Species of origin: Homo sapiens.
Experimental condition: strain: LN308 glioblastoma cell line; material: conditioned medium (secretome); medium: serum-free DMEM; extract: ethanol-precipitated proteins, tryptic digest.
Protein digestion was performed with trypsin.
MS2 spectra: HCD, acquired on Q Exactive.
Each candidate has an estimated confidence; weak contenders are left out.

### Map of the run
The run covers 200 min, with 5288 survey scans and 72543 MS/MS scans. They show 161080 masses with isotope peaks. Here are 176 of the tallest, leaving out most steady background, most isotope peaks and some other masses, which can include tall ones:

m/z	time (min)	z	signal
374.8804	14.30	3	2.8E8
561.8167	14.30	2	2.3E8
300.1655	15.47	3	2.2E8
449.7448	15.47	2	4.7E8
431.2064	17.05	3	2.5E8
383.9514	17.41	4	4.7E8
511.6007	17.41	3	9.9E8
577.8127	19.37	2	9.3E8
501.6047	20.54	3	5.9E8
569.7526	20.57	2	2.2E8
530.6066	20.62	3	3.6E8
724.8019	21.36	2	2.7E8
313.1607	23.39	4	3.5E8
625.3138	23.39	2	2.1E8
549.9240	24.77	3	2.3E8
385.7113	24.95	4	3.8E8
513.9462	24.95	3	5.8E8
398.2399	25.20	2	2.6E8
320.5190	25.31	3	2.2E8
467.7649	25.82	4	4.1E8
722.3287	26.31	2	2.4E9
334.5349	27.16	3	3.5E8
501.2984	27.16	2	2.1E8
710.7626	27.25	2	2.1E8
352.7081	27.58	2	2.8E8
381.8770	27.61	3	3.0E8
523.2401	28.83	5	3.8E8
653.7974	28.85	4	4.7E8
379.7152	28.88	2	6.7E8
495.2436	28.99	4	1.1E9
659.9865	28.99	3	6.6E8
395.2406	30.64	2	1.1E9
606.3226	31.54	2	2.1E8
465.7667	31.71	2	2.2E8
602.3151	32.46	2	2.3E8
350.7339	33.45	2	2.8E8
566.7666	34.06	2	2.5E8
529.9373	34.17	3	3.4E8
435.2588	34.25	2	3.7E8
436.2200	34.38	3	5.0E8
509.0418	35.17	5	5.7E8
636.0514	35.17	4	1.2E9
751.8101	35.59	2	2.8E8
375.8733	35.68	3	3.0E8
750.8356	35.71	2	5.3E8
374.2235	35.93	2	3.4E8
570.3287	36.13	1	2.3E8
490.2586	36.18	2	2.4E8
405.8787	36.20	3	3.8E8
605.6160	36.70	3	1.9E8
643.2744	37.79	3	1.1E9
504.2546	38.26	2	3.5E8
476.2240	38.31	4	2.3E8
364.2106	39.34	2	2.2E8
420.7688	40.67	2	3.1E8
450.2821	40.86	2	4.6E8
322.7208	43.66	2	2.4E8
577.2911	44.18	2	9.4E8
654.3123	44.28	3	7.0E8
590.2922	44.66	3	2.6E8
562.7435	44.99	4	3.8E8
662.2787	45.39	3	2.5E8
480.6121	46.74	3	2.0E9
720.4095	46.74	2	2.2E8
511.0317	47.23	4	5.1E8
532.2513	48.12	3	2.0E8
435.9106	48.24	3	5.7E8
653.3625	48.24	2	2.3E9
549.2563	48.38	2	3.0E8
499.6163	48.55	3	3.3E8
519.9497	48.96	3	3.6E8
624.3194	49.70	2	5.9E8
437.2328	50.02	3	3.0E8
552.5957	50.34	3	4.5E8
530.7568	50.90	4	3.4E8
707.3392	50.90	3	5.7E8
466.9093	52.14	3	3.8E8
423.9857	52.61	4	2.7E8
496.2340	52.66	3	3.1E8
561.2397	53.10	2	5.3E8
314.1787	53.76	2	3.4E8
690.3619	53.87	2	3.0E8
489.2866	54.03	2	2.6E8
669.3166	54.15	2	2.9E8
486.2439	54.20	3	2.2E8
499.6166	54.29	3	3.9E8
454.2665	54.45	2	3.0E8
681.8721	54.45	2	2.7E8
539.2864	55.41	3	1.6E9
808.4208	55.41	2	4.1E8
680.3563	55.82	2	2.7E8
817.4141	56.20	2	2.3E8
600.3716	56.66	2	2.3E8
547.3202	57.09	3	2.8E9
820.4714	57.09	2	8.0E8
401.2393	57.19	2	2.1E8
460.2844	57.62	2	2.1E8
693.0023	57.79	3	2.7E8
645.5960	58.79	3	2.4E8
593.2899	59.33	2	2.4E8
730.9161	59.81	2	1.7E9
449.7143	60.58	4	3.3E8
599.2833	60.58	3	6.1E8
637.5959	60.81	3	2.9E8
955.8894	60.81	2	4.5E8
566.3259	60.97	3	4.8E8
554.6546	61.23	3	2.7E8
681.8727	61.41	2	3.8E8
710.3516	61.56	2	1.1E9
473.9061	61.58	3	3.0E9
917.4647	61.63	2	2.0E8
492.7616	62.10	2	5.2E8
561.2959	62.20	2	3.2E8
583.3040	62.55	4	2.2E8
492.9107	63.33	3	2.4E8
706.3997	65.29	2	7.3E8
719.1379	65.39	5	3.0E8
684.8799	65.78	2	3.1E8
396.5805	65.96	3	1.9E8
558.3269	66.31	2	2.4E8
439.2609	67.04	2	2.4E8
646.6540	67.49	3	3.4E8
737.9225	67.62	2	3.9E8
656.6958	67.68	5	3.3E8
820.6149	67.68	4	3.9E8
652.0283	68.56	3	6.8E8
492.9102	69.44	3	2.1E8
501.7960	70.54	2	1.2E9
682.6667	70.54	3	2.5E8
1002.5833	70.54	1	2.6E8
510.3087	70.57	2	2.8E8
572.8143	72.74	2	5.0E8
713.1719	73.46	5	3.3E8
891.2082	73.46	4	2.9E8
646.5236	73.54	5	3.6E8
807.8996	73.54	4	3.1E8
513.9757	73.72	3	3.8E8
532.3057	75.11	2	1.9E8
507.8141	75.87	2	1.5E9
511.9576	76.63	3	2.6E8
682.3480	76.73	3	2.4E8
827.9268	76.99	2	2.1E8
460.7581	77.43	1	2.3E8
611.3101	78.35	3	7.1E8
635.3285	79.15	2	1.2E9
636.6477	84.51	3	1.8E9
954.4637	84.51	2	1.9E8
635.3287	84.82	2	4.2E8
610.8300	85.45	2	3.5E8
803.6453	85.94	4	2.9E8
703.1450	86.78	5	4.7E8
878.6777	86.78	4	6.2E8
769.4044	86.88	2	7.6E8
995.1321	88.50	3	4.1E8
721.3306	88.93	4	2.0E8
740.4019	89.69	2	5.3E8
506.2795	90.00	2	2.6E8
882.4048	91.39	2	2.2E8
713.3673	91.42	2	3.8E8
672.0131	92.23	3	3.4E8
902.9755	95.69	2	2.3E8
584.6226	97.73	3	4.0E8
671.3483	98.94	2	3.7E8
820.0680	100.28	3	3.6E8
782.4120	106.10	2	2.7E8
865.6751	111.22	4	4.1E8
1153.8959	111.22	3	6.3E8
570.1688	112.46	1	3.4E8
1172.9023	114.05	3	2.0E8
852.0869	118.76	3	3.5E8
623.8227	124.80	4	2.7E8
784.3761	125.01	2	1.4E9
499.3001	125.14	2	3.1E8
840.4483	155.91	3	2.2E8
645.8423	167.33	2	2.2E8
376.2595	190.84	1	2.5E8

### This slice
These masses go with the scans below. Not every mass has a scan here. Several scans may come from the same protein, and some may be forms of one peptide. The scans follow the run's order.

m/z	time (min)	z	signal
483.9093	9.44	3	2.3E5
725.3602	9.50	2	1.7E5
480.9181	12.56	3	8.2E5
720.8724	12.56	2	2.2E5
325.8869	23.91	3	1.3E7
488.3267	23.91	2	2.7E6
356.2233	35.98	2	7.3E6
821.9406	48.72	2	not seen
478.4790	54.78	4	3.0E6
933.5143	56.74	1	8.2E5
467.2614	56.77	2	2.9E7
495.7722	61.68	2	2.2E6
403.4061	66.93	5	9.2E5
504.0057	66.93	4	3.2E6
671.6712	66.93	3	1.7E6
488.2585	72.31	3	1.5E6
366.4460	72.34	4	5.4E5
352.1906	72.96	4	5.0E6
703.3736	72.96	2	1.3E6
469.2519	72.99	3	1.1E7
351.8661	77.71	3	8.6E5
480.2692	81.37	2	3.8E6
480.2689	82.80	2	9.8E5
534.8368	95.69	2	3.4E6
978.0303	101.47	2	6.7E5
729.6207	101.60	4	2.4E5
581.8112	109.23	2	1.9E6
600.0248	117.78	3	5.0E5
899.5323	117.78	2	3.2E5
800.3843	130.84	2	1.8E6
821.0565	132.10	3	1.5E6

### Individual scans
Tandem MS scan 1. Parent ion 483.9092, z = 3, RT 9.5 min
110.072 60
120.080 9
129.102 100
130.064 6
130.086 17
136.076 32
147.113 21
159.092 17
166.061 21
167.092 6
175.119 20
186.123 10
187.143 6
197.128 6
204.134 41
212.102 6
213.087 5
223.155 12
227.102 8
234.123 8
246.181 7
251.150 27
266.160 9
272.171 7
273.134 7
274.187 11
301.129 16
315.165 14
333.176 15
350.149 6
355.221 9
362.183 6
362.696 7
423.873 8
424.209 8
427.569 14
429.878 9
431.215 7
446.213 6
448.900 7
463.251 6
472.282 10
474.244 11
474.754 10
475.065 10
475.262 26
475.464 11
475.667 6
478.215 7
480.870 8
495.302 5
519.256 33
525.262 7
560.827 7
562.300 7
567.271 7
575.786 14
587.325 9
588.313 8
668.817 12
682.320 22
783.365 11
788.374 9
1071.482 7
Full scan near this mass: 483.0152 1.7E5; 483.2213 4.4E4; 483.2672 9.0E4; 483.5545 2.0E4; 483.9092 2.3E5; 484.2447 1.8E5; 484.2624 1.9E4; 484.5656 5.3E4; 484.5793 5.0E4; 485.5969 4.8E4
Ion assignments: y1 +K (147.11), y2 +G (204.13), y3 +E (333.18), y3²⁺ (167.09), y4 +W (519.26), y5 +Y (682.32), y6 +T (783.37), y9 +NSS (1071.48), y11²⁺ +HK (668.82), y11³⁺ (446.21), b2 +IH (251.15), y1-H2O (129.10), y1-NH3 (130.09), y2-H2O (186.12), y3-H2O (315.17), a2 (223.16), HK internal (266.16), YW internal (350.15), immonium H (110.07), immonium Y (136.08), immonium W (159.09)
Assignment: IHKNSSTYWEGK, probability 99%

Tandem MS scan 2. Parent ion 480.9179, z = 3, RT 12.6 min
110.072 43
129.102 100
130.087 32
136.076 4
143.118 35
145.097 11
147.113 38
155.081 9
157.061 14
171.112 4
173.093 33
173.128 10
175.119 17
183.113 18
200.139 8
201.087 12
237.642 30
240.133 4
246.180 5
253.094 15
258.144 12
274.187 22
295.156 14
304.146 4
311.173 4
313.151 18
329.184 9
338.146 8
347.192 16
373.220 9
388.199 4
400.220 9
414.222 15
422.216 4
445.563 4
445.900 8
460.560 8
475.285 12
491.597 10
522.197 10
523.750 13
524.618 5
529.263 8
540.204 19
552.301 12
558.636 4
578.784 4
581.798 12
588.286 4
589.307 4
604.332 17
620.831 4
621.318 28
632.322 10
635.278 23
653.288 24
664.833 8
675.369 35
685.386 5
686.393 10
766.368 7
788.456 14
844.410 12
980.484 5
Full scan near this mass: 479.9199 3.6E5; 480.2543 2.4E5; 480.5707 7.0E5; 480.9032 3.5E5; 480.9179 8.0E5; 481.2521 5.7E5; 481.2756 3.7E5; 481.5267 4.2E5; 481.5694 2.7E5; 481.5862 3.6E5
Ion assignments: y1 +K (147.11), y3 +AE (347.19), y4 +K (475.29), y5 +E (604.33), y6 +A (675.37), y7 +L (788.46), y10²⁺ +DSI (552.30), y11²⁺ +H (620.83), y11³⁺ (414.22), b2 +AE (201.09), b3 +H (338.15), b5 +DS (540.20), b6 +I (653.29), b7 +L (766.37), y1-H2O (129.10), y1-NH3 (130.09), y2-H2O (258.14), y3-H2O (329.18), b5-H2O (522.20), b6-H2O (635.28), a2 (173.09), KA internal (200.14), HD internal (253.09), AEKA internal (400.22), immonium H (110.07)
Assignment: AEHDSILAEKAEK, probability 99%

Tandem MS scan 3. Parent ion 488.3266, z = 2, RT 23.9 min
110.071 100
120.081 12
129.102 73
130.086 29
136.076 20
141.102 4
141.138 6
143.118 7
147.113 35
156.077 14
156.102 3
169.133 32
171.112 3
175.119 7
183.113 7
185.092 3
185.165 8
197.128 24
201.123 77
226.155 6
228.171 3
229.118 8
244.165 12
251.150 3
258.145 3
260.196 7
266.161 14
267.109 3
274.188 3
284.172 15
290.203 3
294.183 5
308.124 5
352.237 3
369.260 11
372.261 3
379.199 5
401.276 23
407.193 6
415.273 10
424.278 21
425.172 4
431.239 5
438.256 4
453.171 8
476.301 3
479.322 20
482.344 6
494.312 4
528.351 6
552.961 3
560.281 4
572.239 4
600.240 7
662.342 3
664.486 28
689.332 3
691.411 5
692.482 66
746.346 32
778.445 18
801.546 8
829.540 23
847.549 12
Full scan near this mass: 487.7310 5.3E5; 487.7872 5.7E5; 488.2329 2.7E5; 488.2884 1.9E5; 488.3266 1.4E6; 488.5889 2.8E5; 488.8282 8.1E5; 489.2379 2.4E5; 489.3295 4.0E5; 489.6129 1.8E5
Ion assignments: y1 +K (147.11), y2 +H (284.17), y4 +PL (494.31), b3 +LVR (369.26), b4 +I (482.34), b5²⁺ +P (290.20), b6 +L (692.48), b7 +H (829.54), b7²⁺ (415.27), y1-H2O (129.10), y1-NH3 (130.09), y2-H2O (266.16), y4-H2O (476.30), b3-NH3 (352.24), a2 (185.17), a6 (664.49), a7 (801.55), parent-H2O²⁺ (479.32), immonium H (110.07)
Assignment: LVRIPLHK, probability 95%

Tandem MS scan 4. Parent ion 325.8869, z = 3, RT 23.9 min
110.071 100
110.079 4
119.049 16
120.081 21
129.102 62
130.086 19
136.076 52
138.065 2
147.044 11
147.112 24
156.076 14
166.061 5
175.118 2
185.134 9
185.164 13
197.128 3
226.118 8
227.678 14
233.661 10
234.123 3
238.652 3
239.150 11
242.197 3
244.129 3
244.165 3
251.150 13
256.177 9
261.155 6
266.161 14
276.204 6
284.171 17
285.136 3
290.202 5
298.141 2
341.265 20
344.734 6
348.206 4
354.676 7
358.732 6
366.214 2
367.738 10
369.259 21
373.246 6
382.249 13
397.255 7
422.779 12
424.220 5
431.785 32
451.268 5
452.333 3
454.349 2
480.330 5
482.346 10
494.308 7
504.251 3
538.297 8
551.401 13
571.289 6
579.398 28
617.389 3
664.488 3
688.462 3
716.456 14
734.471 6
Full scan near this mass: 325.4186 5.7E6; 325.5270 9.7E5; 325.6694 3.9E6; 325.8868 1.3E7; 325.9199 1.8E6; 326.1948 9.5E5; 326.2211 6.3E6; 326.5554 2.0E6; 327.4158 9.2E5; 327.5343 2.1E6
The same neutral mass as scan 3, at another charge and at about the same time. The peaks in common include that scan's b3, b4, b5²⁺, y1, y2 and y4.
Ion assignments: y1 +K (147.11), y2 +H (284.17), y3 +L (397.26), y4 +P (494.31), y6²⁺ +RI (382.25), y7²⁺ +V (431.79), b3 +LVR (369.26), b3²⁺ (185.13), b4 +I (482.35), b5 +P (579.40), b5²⁺ (290.20), y1-H2O (129.10), y1-NH3 (130.09), y2-H2O (266.16), a2 (185.16), a3 (341.27), a4 (454.35), a5 (551.40), LH internal (251.15), VR internal (256.18), RIPL internal (480.33), immonium H (110.07)
Assignment: LVRIPLHK, probability 99%

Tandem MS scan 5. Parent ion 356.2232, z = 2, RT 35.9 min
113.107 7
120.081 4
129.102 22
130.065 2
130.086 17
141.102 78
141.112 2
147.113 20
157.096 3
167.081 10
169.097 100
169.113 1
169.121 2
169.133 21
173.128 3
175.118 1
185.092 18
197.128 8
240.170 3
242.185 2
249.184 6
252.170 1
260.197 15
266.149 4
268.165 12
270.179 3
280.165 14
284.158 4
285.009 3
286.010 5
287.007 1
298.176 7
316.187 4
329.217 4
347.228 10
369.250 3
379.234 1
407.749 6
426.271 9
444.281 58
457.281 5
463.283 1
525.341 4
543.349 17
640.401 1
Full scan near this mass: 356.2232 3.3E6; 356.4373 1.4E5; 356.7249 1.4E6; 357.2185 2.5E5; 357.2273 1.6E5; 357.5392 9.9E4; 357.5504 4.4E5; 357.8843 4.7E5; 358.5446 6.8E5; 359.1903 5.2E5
Ion assignments: y1 +K (147.11), y2 +L (260.20), y4 +SP (444.28), y5 +V (543.35), y6 +P (640.40), b2 +AP (169.10), b3 +V (268.17), y1-H2O (129.10), y1-NH3 (130.09), y2-H2O (242.19), y4-H2O (426.27), y5-H2O (525.34), a2 (141.10), a3 (240.17), SP-CO internal (157.10), SP-H2O internal (167.08), PV-CO internal (169.13), SP internal (185.09), PV internal (197.13), PVS-H2O internal (266.15), SPL-H2O internal (280.17), PVS internal (284.16), SPL internal (298.18)
Assignment: APVSPLK, probability 80%; else APVPSLK, probability 20%
These differ by one swap of neighbours.

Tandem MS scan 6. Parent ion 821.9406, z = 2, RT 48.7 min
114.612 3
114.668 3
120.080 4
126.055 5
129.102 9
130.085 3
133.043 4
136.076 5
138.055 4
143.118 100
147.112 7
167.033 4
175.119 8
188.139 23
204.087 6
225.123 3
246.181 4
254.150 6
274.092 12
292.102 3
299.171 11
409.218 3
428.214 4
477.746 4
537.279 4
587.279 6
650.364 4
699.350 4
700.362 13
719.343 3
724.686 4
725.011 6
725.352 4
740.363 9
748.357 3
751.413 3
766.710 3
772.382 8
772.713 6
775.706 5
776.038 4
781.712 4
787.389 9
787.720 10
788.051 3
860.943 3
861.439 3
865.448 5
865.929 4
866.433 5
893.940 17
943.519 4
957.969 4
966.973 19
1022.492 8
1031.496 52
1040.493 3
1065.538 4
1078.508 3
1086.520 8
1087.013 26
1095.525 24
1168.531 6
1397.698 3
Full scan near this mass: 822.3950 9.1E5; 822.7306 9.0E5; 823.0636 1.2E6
Ion assignments: y1 +K (147.11), y2 +V (246.18), y9 (943.52), b5 (587.28), b6 +I (700.36), b13 (1397.70), b13²⁺ (699.35), y1-H2O (129.10), y1-NH3 (130.09), b8-H2O (866.43)
Assignment: SIRDDIPSTQGNLVK, probability 90%

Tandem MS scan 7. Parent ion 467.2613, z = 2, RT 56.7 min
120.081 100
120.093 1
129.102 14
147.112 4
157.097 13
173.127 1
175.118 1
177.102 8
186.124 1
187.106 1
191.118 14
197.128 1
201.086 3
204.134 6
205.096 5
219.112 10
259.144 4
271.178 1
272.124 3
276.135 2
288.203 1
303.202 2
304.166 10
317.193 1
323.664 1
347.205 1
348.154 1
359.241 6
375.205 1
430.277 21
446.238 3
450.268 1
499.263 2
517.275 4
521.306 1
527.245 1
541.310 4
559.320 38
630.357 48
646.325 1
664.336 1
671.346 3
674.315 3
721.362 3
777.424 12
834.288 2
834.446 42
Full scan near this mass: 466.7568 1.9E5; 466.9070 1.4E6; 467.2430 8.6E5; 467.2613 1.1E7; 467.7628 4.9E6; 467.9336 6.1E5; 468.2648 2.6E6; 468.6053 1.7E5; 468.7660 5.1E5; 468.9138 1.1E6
Ion assignments: y2 +RL (288.20), y3 +A (359.24), y4 +A (430.28), y5 +E (559.32), y6 +A (630.36), y7 +F (777.42), y8 +G (834.45), b2 +VG (157.10), b3 +F (304.17), b4 +A (375.21), b7 +EAA (646.33), y2-NH3 (271.18), y5-H2O (541.31), a2 (129.10), a4 (347.21), GF-CO internal (177.10), FA-CO internal (191.12), AE internal (201.09), GF internal (205.10), FA internal (219.11), AEA internal (272.12), GFA internal (276.14), FAE internal (348.15), immonium F (120.08)
Assignment: VGFAEAARL, probability 99%

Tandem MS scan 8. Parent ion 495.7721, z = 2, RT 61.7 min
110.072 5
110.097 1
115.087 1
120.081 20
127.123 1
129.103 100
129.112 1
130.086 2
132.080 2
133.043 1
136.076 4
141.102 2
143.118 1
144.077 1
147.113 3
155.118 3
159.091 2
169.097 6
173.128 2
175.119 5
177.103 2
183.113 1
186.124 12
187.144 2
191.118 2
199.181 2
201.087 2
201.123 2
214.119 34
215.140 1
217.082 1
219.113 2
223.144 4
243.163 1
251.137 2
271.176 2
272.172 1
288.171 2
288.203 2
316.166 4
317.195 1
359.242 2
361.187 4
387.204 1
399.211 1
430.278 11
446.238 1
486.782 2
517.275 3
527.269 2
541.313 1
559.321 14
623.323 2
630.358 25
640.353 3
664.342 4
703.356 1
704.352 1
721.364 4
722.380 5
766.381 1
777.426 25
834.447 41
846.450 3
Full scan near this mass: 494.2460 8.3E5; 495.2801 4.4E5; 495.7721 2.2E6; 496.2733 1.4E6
Relative to scan 7, the neutral mass is about 57.02 Da heavier. The peaks in common include scan 7's y2, y3, y4, y5, y6, y7 and y8. Moved by the same mass: that scan's b2 to 214.12, b3 to 361.19.
Ion assignments: y2 +RL (288.20), y3 +A (359.24), y4 +A (430.28), y5 +E (559.32), y6 +A (630.36), y7 +F (777.43), y8 +G (834.45), b2 +(cam)-VG (214.12), b3 +F (361.19), y2-NH3 (271.18), y5-H2O (541.31), a1 (129.10), a2 (186.12), FA-CO internal (191.12), AE internal (201.09), FA internal (219.11), immonium F (120.08), immonium R (129.11)
Assignment: (cam)-VGFAEAARL, probability 70%; else something else, probability 30%

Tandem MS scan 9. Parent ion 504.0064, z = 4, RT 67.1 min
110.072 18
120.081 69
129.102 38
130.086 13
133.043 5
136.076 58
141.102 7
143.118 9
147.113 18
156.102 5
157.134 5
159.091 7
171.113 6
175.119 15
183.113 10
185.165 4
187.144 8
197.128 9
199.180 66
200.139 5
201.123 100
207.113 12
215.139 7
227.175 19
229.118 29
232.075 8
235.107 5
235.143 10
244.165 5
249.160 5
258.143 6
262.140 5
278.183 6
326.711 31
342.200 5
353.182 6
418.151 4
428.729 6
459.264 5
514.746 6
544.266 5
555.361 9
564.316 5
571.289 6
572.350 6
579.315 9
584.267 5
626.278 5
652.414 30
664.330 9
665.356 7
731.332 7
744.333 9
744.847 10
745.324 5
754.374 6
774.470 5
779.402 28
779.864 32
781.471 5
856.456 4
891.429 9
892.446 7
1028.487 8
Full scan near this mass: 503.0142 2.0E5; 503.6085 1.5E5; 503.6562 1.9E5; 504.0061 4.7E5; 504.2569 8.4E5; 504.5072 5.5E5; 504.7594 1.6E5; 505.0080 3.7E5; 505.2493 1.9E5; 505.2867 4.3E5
Ion assignments: y1 +K (147.11), y2 +D (262.14), y5 +YNS (626.28), y6 +K (754.37), y7 +H (891.43), y8 +H (1028.49), y8²⁺ (514.75), y9²⁺ +I (571.29), y10²⁺ +W (664.33), y12²⁺ +AC(cam) (779.86), b2 +LL (227.18), b3 +D (342.20), y1-H2O (129.10), y1-NH3 (130.09), a2 (199.18), AC(cam)W internal (418.15), immonium H (110.07), immonium C(cam) (133.04), immonium Y (136.08), immonium W (159.09)
Assignment: LLDIAC(cam)WIHHKYNSDK, probability 99%

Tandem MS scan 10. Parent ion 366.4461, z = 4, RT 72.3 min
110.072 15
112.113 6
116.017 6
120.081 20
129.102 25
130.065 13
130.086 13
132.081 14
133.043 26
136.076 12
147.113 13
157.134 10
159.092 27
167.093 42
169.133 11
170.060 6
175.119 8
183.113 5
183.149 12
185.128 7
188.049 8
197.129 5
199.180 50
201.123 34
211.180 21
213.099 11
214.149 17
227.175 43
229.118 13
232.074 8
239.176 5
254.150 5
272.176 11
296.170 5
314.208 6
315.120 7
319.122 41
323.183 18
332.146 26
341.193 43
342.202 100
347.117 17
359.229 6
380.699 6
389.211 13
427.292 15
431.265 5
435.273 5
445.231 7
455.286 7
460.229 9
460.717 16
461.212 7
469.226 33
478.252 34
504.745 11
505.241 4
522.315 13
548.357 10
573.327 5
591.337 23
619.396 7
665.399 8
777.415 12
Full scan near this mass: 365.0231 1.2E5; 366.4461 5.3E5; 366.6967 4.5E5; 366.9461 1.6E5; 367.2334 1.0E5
Compared with scan 9, this peptide measures about 550.24 Da lighter. Shared peaks include scan 9's b2, b3 and y1. Shifted by that mass, divided by the ion's charge: scan 9's y7 to 341.19 (y2 here), y8 to 478.25 (y3 here), y9²⁺ to 296.17 (y4²⁺ here), y10²⁺ to 389.21 (y5²⁺ here), y12²⁺ to 504.75 (y7²⁺ here).
Ion assignments: y1 +K (147.11), y2 +H(cam) (341.19), y3 +H (478.25), y4 +I (591.34), y4²⁺ (296.17), y5 +W (777.42), y5²⁺ (389.21), y6²⁺ +C(cam) (469.23), y7²⁺ +A (504.75), b2 +LL (227.18), b3 +D (342.20), b4 +I (455.29), y1-H2O (129.10), y1-NH3 (130.09), y2-H2O (323.18), y4-H2O (573.33), y5-NH3²⁺ (380.70), y6-NH3²⁺ (460.72), a2 (199.18), a3 (314.21), a4 (427.29), IA-CO internal (157.13), IA internal (185.13), LD-CO internal (201.12), LD internal (229.12), AC(cam) internal (232.07), C(cam)W-CO internal (319.12), HH(cam) internal (332.15), C(cam)W internal (347.12), IHH(cam) internal (445.23), immonium H (110.07), immonium C(cam) (133.04), immonium W (159.09)
Assignment: LLDIAC(cam)WIHH(cam)K, probability 90%

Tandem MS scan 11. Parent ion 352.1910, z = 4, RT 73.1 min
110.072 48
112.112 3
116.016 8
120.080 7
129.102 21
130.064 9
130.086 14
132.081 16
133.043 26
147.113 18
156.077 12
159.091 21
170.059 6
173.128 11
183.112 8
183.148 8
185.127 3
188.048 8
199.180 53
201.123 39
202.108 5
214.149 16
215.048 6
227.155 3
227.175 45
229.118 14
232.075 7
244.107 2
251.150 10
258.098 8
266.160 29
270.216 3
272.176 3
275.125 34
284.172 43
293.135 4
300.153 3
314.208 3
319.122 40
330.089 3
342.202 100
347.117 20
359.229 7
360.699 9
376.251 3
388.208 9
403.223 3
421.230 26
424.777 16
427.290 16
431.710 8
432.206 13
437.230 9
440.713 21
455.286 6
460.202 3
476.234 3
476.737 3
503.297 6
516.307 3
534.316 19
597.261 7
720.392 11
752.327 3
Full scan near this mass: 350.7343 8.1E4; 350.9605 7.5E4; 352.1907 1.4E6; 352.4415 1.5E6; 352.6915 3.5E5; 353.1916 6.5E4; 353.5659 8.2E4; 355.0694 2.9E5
Compared with scan 10, this peptide measures about 57.02 Da lighter. Shared peaks include that scan's b2, b3, b4 and y1. Moved by the same mass, divided by the ion's charge: scan 10's y2 to 284.17, y3 to 421.23, y4 to 534.32, y5 to 720.39, y5²⁺ to 360.70.
Ion assignments: y1 +K (147.11), y2 +H (284.17), y3 +H (421.23), y4 +I (534.32), y5 +W (720.39), y5²⁺ (360.70), y6²⁺ +C(cam) (440.71), y7²⁺ +A (476.23), b2 +LL (227.18), b3 +D (342.20), b4 +I (455.29), y1-H2O (129.10), y1-NH3 (130.09), y2-H2O (266.16), y3-H2O (403.22), y4-H2O (516.31), y6-NH3²⁺ (432.21), a2 (199.18), a3 (314.21), a4 (427.29), IA internal (185.13), LD-CO internal (201.12), LD internal (229.12), AC(cam) internal (232.08), IH internal (251.15), HH internal (275.13), DIA internal (300.15), C(cam)W-CO internal (319.12), C(cam)W internal (347.12), IHH internal (388.21), WIH internal (437.23), C(cam)WI internal (460.20), C(cam)WIH internal (597.26), immonium H (110.07), immonium C(cam) (133.04), immonium W (159.09), y7²⁺ M+1 (476.74)
Assignment: LLDIAC(cam)WIHHK, probability 99%

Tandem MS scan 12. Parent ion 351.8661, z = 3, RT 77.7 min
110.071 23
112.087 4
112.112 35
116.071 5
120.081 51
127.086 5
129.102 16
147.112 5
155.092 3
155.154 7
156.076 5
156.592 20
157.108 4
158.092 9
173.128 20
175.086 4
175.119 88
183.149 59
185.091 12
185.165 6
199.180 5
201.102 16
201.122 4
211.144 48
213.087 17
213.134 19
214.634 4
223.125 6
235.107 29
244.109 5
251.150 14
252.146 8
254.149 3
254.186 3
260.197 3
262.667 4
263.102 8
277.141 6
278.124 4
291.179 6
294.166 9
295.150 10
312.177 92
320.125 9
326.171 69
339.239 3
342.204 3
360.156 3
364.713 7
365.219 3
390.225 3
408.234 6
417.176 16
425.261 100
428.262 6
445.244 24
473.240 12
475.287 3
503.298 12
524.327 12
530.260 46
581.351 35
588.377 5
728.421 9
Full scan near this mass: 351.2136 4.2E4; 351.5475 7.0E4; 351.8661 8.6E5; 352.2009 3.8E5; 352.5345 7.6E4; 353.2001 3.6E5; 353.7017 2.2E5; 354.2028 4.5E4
Ion assignments: y1 +R (175.12), y2 +H (312.18), y2²⁺ (156.59), y3 +L (425.26), y3²⁺ (213.13), y4 +V (524.33), y4²⁺ (262.67), y5 +G (581.35), y5²⁺ (291.18), y6 +F (728.42), y6²⁺ (364.71), b2 +(+26)-LA (211.14), b3 +D (326.17), b4 +F (473.24), b5 +G (530.26), y1-H2O (157.11), y1-NH3 (158.09), y2-H2O (294.17), y2-NH3 (295.15), y3-NH3 (408.23), a1 (112.11), a2 (183.15), a4 (445.24), DF-CO internal (235.11), LH internal (251.15), DF internal (263.10), DFG internal (320.13), immonium H (110.07), immonium R-NH3 (112.09), immonium F (120.08)
Assignment: (+26)-LADFGVLHR, probability 90%

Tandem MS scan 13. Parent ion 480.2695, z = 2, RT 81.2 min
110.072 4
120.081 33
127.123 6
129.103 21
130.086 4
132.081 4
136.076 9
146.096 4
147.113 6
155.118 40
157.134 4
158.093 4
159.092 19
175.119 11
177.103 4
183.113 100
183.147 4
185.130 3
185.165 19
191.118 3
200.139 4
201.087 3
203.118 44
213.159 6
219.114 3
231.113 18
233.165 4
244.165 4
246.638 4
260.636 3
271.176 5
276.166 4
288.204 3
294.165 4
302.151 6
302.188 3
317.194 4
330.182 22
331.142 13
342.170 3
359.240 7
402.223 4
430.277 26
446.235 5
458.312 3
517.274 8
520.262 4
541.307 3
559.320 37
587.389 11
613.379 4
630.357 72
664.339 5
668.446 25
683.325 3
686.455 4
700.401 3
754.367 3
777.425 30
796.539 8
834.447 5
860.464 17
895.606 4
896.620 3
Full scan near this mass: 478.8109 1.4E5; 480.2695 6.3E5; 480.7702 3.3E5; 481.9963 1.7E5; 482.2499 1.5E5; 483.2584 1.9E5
Compared with scan 7, the neutral mass is about 26.02 Da heavier. Recurring here: scan 7's y2, y3, y4, y5, y6, y7 and y8. Moved by the same mass: that scan's b2 to 183.11, b3 to 330.18.
Ion assignments: y2 +RL (288.20), y3 +A (359.24), y4 +A (430.28), y5 +E (559.32), y6 +A (630.36), y7 +F (777.43), y8 +G (834.45), b2 +(+26)-VG (183.11), b3 +F (330.18), y2-NH3 (271.18), y5-H2O (541.31), a2 (155.12), a3 (302.19), FA-CO internal (191.12), AE internal (201.09), FA internal (219.11), immonium F (120.08)
Assignment: (+26)-VGFAEAARL, probability 85%; else something else, probability 15%

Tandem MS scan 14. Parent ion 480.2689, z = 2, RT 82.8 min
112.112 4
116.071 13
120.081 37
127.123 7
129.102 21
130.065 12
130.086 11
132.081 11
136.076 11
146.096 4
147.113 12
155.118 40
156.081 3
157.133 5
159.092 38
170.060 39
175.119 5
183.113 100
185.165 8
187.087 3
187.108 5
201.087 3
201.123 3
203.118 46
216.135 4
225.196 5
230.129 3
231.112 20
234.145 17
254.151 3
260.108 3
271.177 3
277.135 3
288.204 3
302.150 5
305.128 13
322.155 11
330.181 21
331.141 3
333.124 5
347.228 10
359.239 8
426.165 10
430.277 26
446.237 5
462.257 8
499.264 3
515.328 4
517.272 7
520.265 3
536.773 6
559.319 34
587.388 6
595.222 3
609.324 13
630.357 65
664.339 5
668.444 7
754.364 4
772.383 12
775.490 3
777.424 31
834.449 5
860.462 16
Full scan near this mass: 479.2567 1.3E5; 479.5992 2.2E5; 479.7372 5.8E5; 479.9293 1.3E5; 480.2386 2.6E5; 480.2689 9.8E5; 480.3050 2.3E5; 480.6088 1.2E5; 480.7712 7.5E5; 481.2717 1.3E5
Same precursor as scan 13, but 2 min later. The peaks in common include that scan's b3, y2, y3, y4, y5, y6, y7 and y8.
Ion assignments: y2 +RL (288.20), y3 +A (359.24), y4 +A (430.28), y5 +E (559.32), y6 +A (630.36), y7 +F (777.42), y8 +G (834.45), b2 +(+26)-VG (183.11), b3 +F (330.18), y2-NH3 (271.18), a2 (155.12), AE internal (201.09), immonium F (120.08)
Assignment: (+26)-VGFAEAARL, probability 80%; else something else, probability 20%

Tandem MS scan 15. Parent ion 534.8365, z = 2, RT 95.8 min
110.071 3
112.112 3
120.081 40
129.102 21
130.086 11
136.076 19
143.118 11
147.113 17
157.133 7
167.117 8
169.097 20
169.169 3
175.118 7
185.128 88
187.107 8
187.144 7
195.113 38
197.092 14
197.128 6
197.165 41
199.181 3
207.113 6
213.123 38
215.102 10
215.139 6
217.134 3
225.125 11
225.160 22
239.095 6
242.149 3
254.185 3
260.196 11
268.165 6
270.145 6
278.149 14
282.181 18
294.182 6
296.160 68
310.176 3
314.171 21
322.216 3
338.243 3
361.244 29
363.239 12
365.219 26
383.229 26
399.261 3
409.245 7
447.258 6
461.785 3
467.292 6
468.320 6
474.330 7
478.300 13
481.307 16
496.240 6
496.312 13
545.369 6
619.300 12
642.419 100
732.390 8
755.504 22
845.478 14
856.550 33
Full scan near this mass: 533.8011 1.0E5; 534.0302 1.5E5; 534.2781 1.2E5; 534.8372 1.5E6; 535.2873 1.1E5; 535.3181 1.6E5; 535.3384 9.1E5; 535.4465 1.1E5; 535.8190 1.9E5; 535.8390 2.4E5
Ion assignments: y1 +K (147.11), y2 +L (260.20), y3 +T (361.24), y4 +I (474.33), y5 +A (545.37), y6 +P (642.42), y7 +L (755.50), y8 +T (856.55), b2 +(+26)-VS (213.12), b3 +T (314.17), y1-H2O (129.10), y1-NH3 (130.09), b2-H2O (195.11), b3-H2O (296.16), b4-H2O (409.25), a2 (185.13), PA internal (169.10), TL-CO internal (187.14), TL-H2O internal (197.13), TL internal (215.14), LPA internal (282.18), TLPA internal (383.23), AITL internal (399.26), PAITL internal (496.31)
Assignment: (+26)-VSTLPAITLK, probability 85%; else something else, probability 15%

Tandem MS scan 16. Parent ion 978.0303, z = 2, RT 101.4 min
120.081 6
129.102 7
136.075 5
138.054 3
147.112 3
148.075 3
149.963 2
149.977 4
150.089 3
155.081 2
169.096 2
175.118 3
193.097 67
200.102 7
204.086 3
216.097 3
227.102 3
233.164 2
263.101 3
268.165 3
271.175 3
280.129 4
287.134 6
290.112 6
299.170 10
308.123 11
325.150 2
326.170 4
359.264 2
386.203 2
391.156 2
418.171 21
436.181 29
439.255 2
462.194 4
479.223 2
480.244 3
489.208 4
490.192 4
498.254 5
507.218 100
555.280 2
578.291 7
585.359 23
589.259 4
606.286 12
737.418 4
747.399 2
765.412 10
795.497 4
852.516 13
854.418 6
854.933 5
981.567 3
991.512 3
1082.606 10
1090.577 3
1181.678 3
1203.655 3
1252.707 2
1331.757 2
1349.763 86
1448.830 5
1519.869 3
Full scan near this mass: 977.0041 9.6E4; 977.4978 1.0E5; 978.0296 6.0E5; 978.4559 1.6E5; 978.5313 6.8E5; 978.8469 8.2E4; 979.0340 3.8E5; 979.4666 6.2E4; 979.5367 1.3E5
Ion assignments: y1 +K (147.11), y3 +VL (359.26), y5 +PE (585.36), y7 +PI (795.50), y8 +G (852.52), y9 +E (981.57), y10 +T (1082.61), y11 +V (1181.68), y12 +A (1252.71), y13 +P (1349.76), y14 +V (1448.83), y15 +A (1519.87), b2 +(cam)-YS (308.12), b3 +Q (436.18), b4 +A (507.22), b5 +V (606.29), y1-H2O (129.10), y13-H2O (1331.76), b2-H2O (290.11), b3-H2O (418.17), b4-H2O (489.21), b4-NH3 (490.19), b5-NH3 (589.26), a1 (193.10), a2 (280.13), a4 (479.22), a5 (578.29), GP internal (155.08), PA internal (169.10), QA internal (200.10), SQ internal (216.10), PE internal (227.10), AVP internal (268.17), SQA internal (287.13), QAV internal (299.17), PEV internal (326.17), SQAV internal (386.20), IPEV internal (439.26), PAVTE internal (498.25), immonium Y (136.08)
Assignment: (cam)-YSQAVPAVTEGPIPEVLK, probability 65%; else something else, probability 35%

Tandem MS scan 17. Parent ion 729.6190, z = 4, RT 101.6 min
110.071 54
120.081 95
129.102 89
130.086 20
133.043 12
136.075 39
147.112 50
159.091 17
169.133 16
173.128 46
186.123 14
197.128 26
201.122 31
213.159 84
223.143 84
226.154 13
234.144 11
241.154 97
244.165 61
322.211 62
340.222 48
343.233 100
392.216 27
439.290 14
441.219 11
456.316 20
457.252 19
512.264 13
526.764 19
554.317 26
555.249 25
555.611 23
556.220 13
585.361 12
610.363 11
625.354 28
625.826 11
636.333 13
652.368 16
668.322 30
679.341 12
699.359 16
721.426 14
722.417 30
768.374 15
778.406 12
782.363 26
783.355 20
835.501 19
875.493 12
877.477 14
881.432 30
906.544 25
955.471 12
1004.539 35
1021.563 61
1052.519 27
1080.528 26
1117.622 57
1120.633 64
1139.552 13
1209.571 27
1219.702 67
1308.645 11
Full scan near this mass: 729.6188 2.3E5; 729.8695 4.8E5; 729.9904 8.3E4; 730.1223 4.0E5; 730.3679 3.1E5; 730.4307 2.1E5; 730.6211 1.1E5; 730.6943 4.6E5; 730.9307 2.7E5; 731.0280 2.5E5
Ion assignments: y1 +K (147.11), y2 +P (244.17), y8 (955.47), y9 +P (1052.52), y9²⁺ (526.76), y10 +S (1139.55), b10²⁺ (625.83), b11²⁺ +F (699.36), b12³⁺ +H (512.26), y1-H2O (129.10), y1-NH3 (130.09), y2-H2O (226.15), y3-NH3 (340.22), immonium H (110.07), immonium F (120.08), immonium C(cam) (133.04), immonium Y (136.08)
Assignment: KIGRDQELYFFHELSPGSC(cam)FFLPK, probability 90%

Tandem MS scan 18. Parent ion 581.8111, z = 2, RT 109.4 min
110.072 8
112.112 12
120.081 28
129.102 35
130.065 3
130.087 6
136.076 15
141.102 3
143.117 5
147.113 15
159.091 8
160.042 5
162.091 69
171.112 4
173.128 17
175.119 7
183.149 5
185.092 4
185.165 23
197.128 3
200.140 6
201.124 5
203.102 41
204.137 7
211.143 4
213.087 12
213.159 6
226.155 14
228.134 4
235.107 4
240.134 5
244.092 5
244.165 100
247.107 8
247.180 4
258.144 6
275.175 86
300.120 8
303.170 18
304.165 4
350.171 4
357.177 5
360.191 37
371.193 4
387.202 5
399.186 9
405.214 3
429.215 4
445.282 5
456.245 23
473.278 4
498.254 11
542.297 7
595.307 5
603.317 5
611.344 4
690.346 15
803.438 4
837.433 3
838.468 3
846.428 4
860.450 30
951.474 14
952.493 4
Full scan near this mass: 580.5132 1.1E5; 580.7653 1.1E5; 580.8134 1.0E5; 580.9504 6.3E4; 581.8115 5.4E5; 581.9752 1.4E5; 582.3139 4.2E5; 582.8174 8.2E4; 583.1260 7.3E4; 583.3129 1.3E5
Ion assignments: y1 +K (147.11), y2 +P (244.17), y4 +PD (456.25), y5 +F (603.32), y6 +S (690.35), y8 +GI (860.45), b2 +(+26)-IY (303.17), b3 +G (360.19), b4 +I (473.28), y1-H2O (129.10), y1-NH3 (130.09), y2-H2O (226.16), b5-H2O (542.30), a1 (112.11), a2 (275.18), a4 (445.28), GI-CO internal (143.12), GI internal (171.11), IS-CO internal (173.13), PD-CO internal (185.09), IS internal (201.12), PD internal (213.09), SF internal (235.11), GIS-H2O internal (240.13), GIS internal (258.14), GISF internal (405.21), immonium F (120.08), immonium Y (136.08)
Assignment: (+26)-IYGISFPDPK, probability 90%

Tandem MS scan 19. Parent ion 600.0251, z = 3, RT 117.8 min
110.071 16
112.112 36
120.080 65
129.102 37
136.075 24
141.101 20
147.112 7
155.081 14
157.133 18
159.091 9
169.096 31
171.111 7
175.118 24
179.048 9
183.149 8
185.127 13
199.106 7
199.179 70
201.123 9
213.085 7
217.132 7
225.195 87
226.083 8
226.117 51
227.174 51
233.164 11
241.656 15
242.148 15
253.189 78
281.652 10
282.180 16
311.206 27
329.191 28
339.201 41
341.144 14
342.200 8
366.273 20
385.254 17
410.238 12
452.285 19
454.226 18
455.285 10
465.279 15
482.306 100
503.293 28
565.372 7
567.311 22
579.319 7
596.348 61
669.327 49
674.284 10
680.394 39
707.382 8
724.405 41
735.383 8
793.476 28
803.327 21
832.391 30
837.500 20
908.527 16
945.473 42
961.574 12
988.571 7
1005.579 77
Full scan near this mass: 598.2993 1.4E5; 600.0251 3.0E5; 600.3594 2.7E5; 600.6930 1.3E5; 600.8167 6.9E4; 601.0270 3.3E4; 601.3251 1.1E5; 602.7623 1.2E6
Ion assignments: y1 +R (175.12), y3 +PI (385.25), y4 +P (482.31), y4²⁺ (241.66), y5 +N (596.35), y6 +Q (724.41), y8 +AL (908.53), y9 +P (1005.58), y9²⁺ (503.29), b2 +IL (227.17), b4 +LD (455.29), b7 +PGA (680.39), b8 +L (793.48), b10 +PA (961.57), y4-NH3 (465.28), y5-NH3 (579.32), y6-NH3 (707.38), a2 (199.18), PGA internal (226.12), GAL internal (242.15), ALP internal (282.18), PGAL internal (339.20), DPGA internal (341.14), LLD internal (342.20), PALQ internal (410.24)
Assignment: ILLDPGALPALQNPPIR, probability 99%

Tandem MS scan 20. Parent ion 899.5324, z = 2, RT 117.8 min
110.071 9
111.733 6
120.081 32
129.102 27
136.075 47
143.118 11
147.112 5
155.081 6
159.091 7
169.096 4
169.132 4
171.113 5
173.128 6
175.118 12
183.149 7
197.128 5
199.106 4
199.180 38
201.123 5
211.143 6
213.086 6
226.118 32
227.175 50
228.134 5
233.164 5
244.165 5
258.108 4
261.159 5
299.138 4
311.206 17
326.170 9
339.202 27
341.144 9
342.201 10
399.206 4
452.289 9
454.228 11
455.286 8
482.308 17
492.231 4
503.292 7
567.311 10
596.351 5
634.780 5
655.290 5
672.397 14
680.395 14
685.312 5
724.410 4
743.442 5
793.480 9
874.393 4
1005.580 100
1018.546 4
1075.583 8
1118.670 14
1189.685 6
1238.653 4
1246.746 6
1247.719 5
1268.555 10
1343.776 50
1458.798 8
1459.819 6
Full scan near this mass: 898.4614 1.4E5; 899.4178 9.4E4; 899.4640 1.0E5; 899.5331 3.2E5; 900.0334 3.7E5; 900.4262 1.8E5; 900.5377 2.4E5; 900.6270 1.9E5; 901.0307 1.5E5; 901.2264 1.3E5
Same neutral mass as scan 19, in a different charge state and at about the same time. Recurring here: that scan's b7, b8, y1, y4, y5, y6, y9 and y9²⁺.
Ion assignments: y1 +R (175.12), y4 +PPI (482.31), y5 +N (596.35), y6 +Q (724.41), y9 +PAL (1005.58), y9²⁺ (503.29), y10 +L (1118.67), y13 +PGA (1343.78), y13²⁺ (672.40), y14 +D (1458.80), b2 +IL (227.18), b4 +LD (455.29), b7 +PGA (680.40), b8 +L (793.48), a2 (199.18), PG internal (155.08), PA internal (169.10), LP-CO internal (183.15), LP internal (211.14), DP internal (213.09), PGA internal (226.12), LDP internal (326.17), PGAL internal (339.20), DPGA internal (341.14), LLD internal (342.20)
Assignment: ILLDPGALPALQNPPIR, probability 99%

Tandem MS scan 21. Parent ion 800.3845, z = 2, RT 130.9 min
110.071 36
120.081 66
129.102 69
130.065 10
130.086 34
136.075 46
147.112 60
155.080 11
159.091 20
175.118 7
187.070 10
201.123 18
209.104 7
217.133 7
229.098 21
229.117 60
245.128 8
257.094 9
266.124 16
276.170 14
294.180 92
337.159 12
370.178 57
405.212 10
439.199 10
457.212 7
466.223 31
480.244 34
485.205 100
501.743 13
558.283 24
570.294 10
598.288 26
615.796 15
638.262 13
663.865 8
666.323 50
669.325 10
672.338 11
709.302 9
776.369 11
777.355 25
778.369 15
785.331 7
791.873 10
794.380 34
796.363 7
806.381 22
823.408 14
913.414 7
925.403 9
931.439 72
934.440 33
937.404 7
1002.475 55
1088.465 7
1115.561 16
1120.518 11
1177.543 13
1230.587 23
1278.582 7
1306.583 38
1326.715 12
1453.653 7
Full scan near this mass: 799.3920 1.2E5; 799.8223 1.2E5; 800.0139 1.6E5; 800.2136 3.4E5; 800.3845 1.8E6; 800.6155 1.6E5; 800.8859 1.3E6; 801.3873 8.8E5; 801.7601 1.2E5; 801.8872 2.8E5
Ion assignments: y1 +K (147.11), y2 +F (294.18), y4 +GE (480.24), y5 +W (666.32), y6 +Q (794.38), y7 +H (931.44), y7²⁺ (466.22), y8 +A (1002.48), y8²⁺ (501.74), y9 +L (1115.56), y9²⁺ (558.28), y10 +D (1230.59), y10²⁺ (615.80), y11²⁺ +L (672.34), b2 +C(pyrocam)I (257.09), b3 +L (370.18), b4 +D (485.21), b5 +L (598.29), b6 +A (669.33), b7 +H (806.38), b8 +Q (934.44), b9 +W (1120.52), b10 +G (1177.54), b11 +E (1306.58), b12 +F (1453.65), y1-H2O (129.10), y1-NH3 (130.09), y2-H2O (276.17), y3-H2O (405.21), y6-H2O (776.37), y6-NH3 (777.36), a2 (229.10), a4 (457.21), a5 (570.29), a11 (1278.58), parent-NH3²⁺ (791.87), GE internal (187.07), LD-CO internal (201.12), AH internal (209.10), LD internal (229.12), HQ internal (266.12), AHQ internal (337.16), immonium H (110.07), immonium F (120.08), immonium W (159.09)
Assignment: C(pyrocam)ILDLAHQWGEFK, probability 75%; else something else, probability 25%

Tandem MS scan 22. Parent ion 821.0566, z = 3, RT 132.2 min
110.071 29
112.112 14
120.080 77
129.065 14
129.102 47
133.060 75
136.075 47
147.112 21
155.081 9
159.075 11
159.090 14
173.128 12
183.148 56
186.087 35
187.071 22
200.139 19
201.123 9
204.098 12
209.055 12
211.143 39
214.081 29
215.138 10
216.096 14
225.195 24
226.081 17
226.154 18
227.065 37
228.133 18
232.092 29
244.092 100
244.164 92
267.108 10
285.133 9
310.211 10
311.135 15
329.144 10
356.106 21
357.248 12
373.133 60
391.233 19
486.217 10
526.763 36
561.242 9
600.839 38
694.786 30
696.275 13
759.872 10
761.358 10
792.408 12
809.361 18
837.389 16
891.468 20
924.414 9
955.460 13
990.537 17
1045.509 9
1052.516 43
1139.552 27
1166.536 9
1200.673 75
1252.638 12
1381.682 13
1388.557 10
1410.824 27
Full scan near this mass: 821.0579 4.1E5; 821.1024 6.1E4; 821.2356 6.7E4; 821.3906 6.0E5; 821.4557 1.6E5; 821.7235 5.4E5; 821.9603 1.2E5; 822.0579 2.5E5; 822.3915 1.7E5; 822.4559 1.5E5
Compared with scan 17, the neutral mass is about 454.30 Da lighter. Shared peaks include that scan's y1, y2, y8, y9, y9²⁺ and y10.
Ion assignments: y1 +K (147.11), y2 +P (244.16), y3 +L (357.25), y8 (955.46), y9 +P (1052.52), y9²⁺ (526.76), y10 +S (1139.55), y11 +L (1252.64), y12 +E (1381.68), y13²⁺ +H (759.87), b2 +DQ (244.09), b3 +E (373.13), b4 +L (486.22), y1-H2O (129.10), y2-H2O (226.15), b2-H2O (226.08), b2-NH3 (227.07), b3-NH3 (356.11), a2 (216.10), PG internal (155.08), LS-CO internal (173.13), LP-CO internal (183.15), LS internal (201.12), LP internal (211.14), HE internal (267.11), FH internal (285.13), YF internal (311.14), SPGS internal (329.14), FFHE internal (561.24), PGSC(cam)FF internal (696.28), immonium H (110.07), immonium F (120.08), immonium Y (136.08)
Assignment: DQELYFFHELSPGSC(cam)FFLPK, probability 99%

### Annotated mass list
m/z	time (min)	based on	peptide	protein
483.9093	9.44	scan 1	IHKNSSTYWEGK	TARS1
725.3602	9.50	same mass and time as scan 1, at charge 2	IHKNSSTYWEGK	TARS1
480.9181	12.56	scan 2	AEHDSILAEKAEK	TARS1
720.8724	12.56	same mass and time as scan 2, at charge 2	AEHDSILAEKAEK	TARS1
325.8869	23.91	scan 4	LVRIPLHK	CTSD
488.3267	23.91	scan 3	LVRIPLHK	CTSD
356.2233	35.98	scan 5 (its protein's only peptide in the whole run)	APVSPLK (uncertain)	RPS6KB2, if the peptide is right (rests on one peptide)
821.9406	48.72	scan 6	SIRDDIPSTQGNLVK	TGFBR3
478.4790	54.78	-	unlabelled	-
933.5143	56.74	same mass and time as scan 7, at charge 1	VGFAEAARL	CTSD
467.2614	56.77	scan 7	VGFAEAARL	CTSD
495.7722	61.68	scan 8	(cam)-VGFAEAARL (uncertain)	CTSD, if the peptide is right
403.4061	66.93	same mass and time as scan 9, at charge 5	LLDIAC(cam)WIHHKYNSDK	CTSD
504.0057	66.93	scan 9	LLDIAC(cam)WIHHKYNSDK	CTSD
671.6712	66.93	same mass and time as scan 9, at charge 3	LLDIAC(cam)WIHHKYNSDK	CTSD
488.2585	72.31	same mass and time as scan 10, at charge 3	LLDIAC(cam)WIHH(cam)K	CTSD
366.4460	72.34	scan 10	LLDIAC(cam)WIHH(cam)K	CTSD
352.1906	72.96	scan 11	LLDIAC(cam)WIHHK	CTSD
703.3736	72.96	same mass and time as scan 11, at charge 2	LLDIAC(cam)WIHHK	CTSD
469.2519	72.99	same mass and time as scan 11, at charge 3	LLDIAC(cam)WIHHK	CTSD
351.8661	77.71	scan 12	(+26)-LADFGVLHR	TARS1
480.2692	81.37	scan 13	(+26)-VGFAEAARL	CTSD
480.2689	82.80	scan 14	(+26)-VGFAEAARL (uncertain)	CTSD, if the peptide is right
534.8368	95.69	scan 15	(+26)-VSTLPAITLK	CTSD
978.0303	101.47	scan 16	(cam)-YSQAVPAVTEGPIPEVLK (uncertain)	CTSD, if the peptide is right
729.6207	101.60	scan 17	KIGRDQELYFFHELSPGSC(cam)FFLPK	TARS1
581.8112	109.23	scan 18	(+26)-IYGISFPDPK	TARS1
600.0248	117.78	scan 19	ILLDPGALPALQNPPIR	TGFBR3
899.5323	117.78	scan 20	ILLDPGALPALQNPPIR	TGFBR3
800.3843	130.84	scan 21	C(pyrocam)ILDLAHQWGEFK (uncertain)	BCAT1, if the peptide is right
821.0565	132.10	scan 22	DQELYFFHELSPGSC(cam)FFLPK	TARS1

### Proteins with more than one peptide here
- Scans 1, 2, 12, 17, 18 and 22: 6 peptides of Threonine--tRNA ligase 1, cytoplasmic (TARS1, P26639). These scans cover residues 66-78, 277-288, 297-306, 325-348 and 434-442 of its 723 residues.
- Scans 3, 4, 7, 9, 10, 11, 13 and 15: 5 peptides of Cathepsin D (CTSD, P07339). These scans cover residues 21-28, 112-127, 332-341 and 404-412 of its 412 residues. Scans 8, 14 and 16 may belong here too.
- Scans 6, 19 and 20: 2 peptides of Transforming growth factor beta receptor type 3 (TGFBR3, Q03167). These scans cover residues 315-329 and 376-392 of its 851 residues.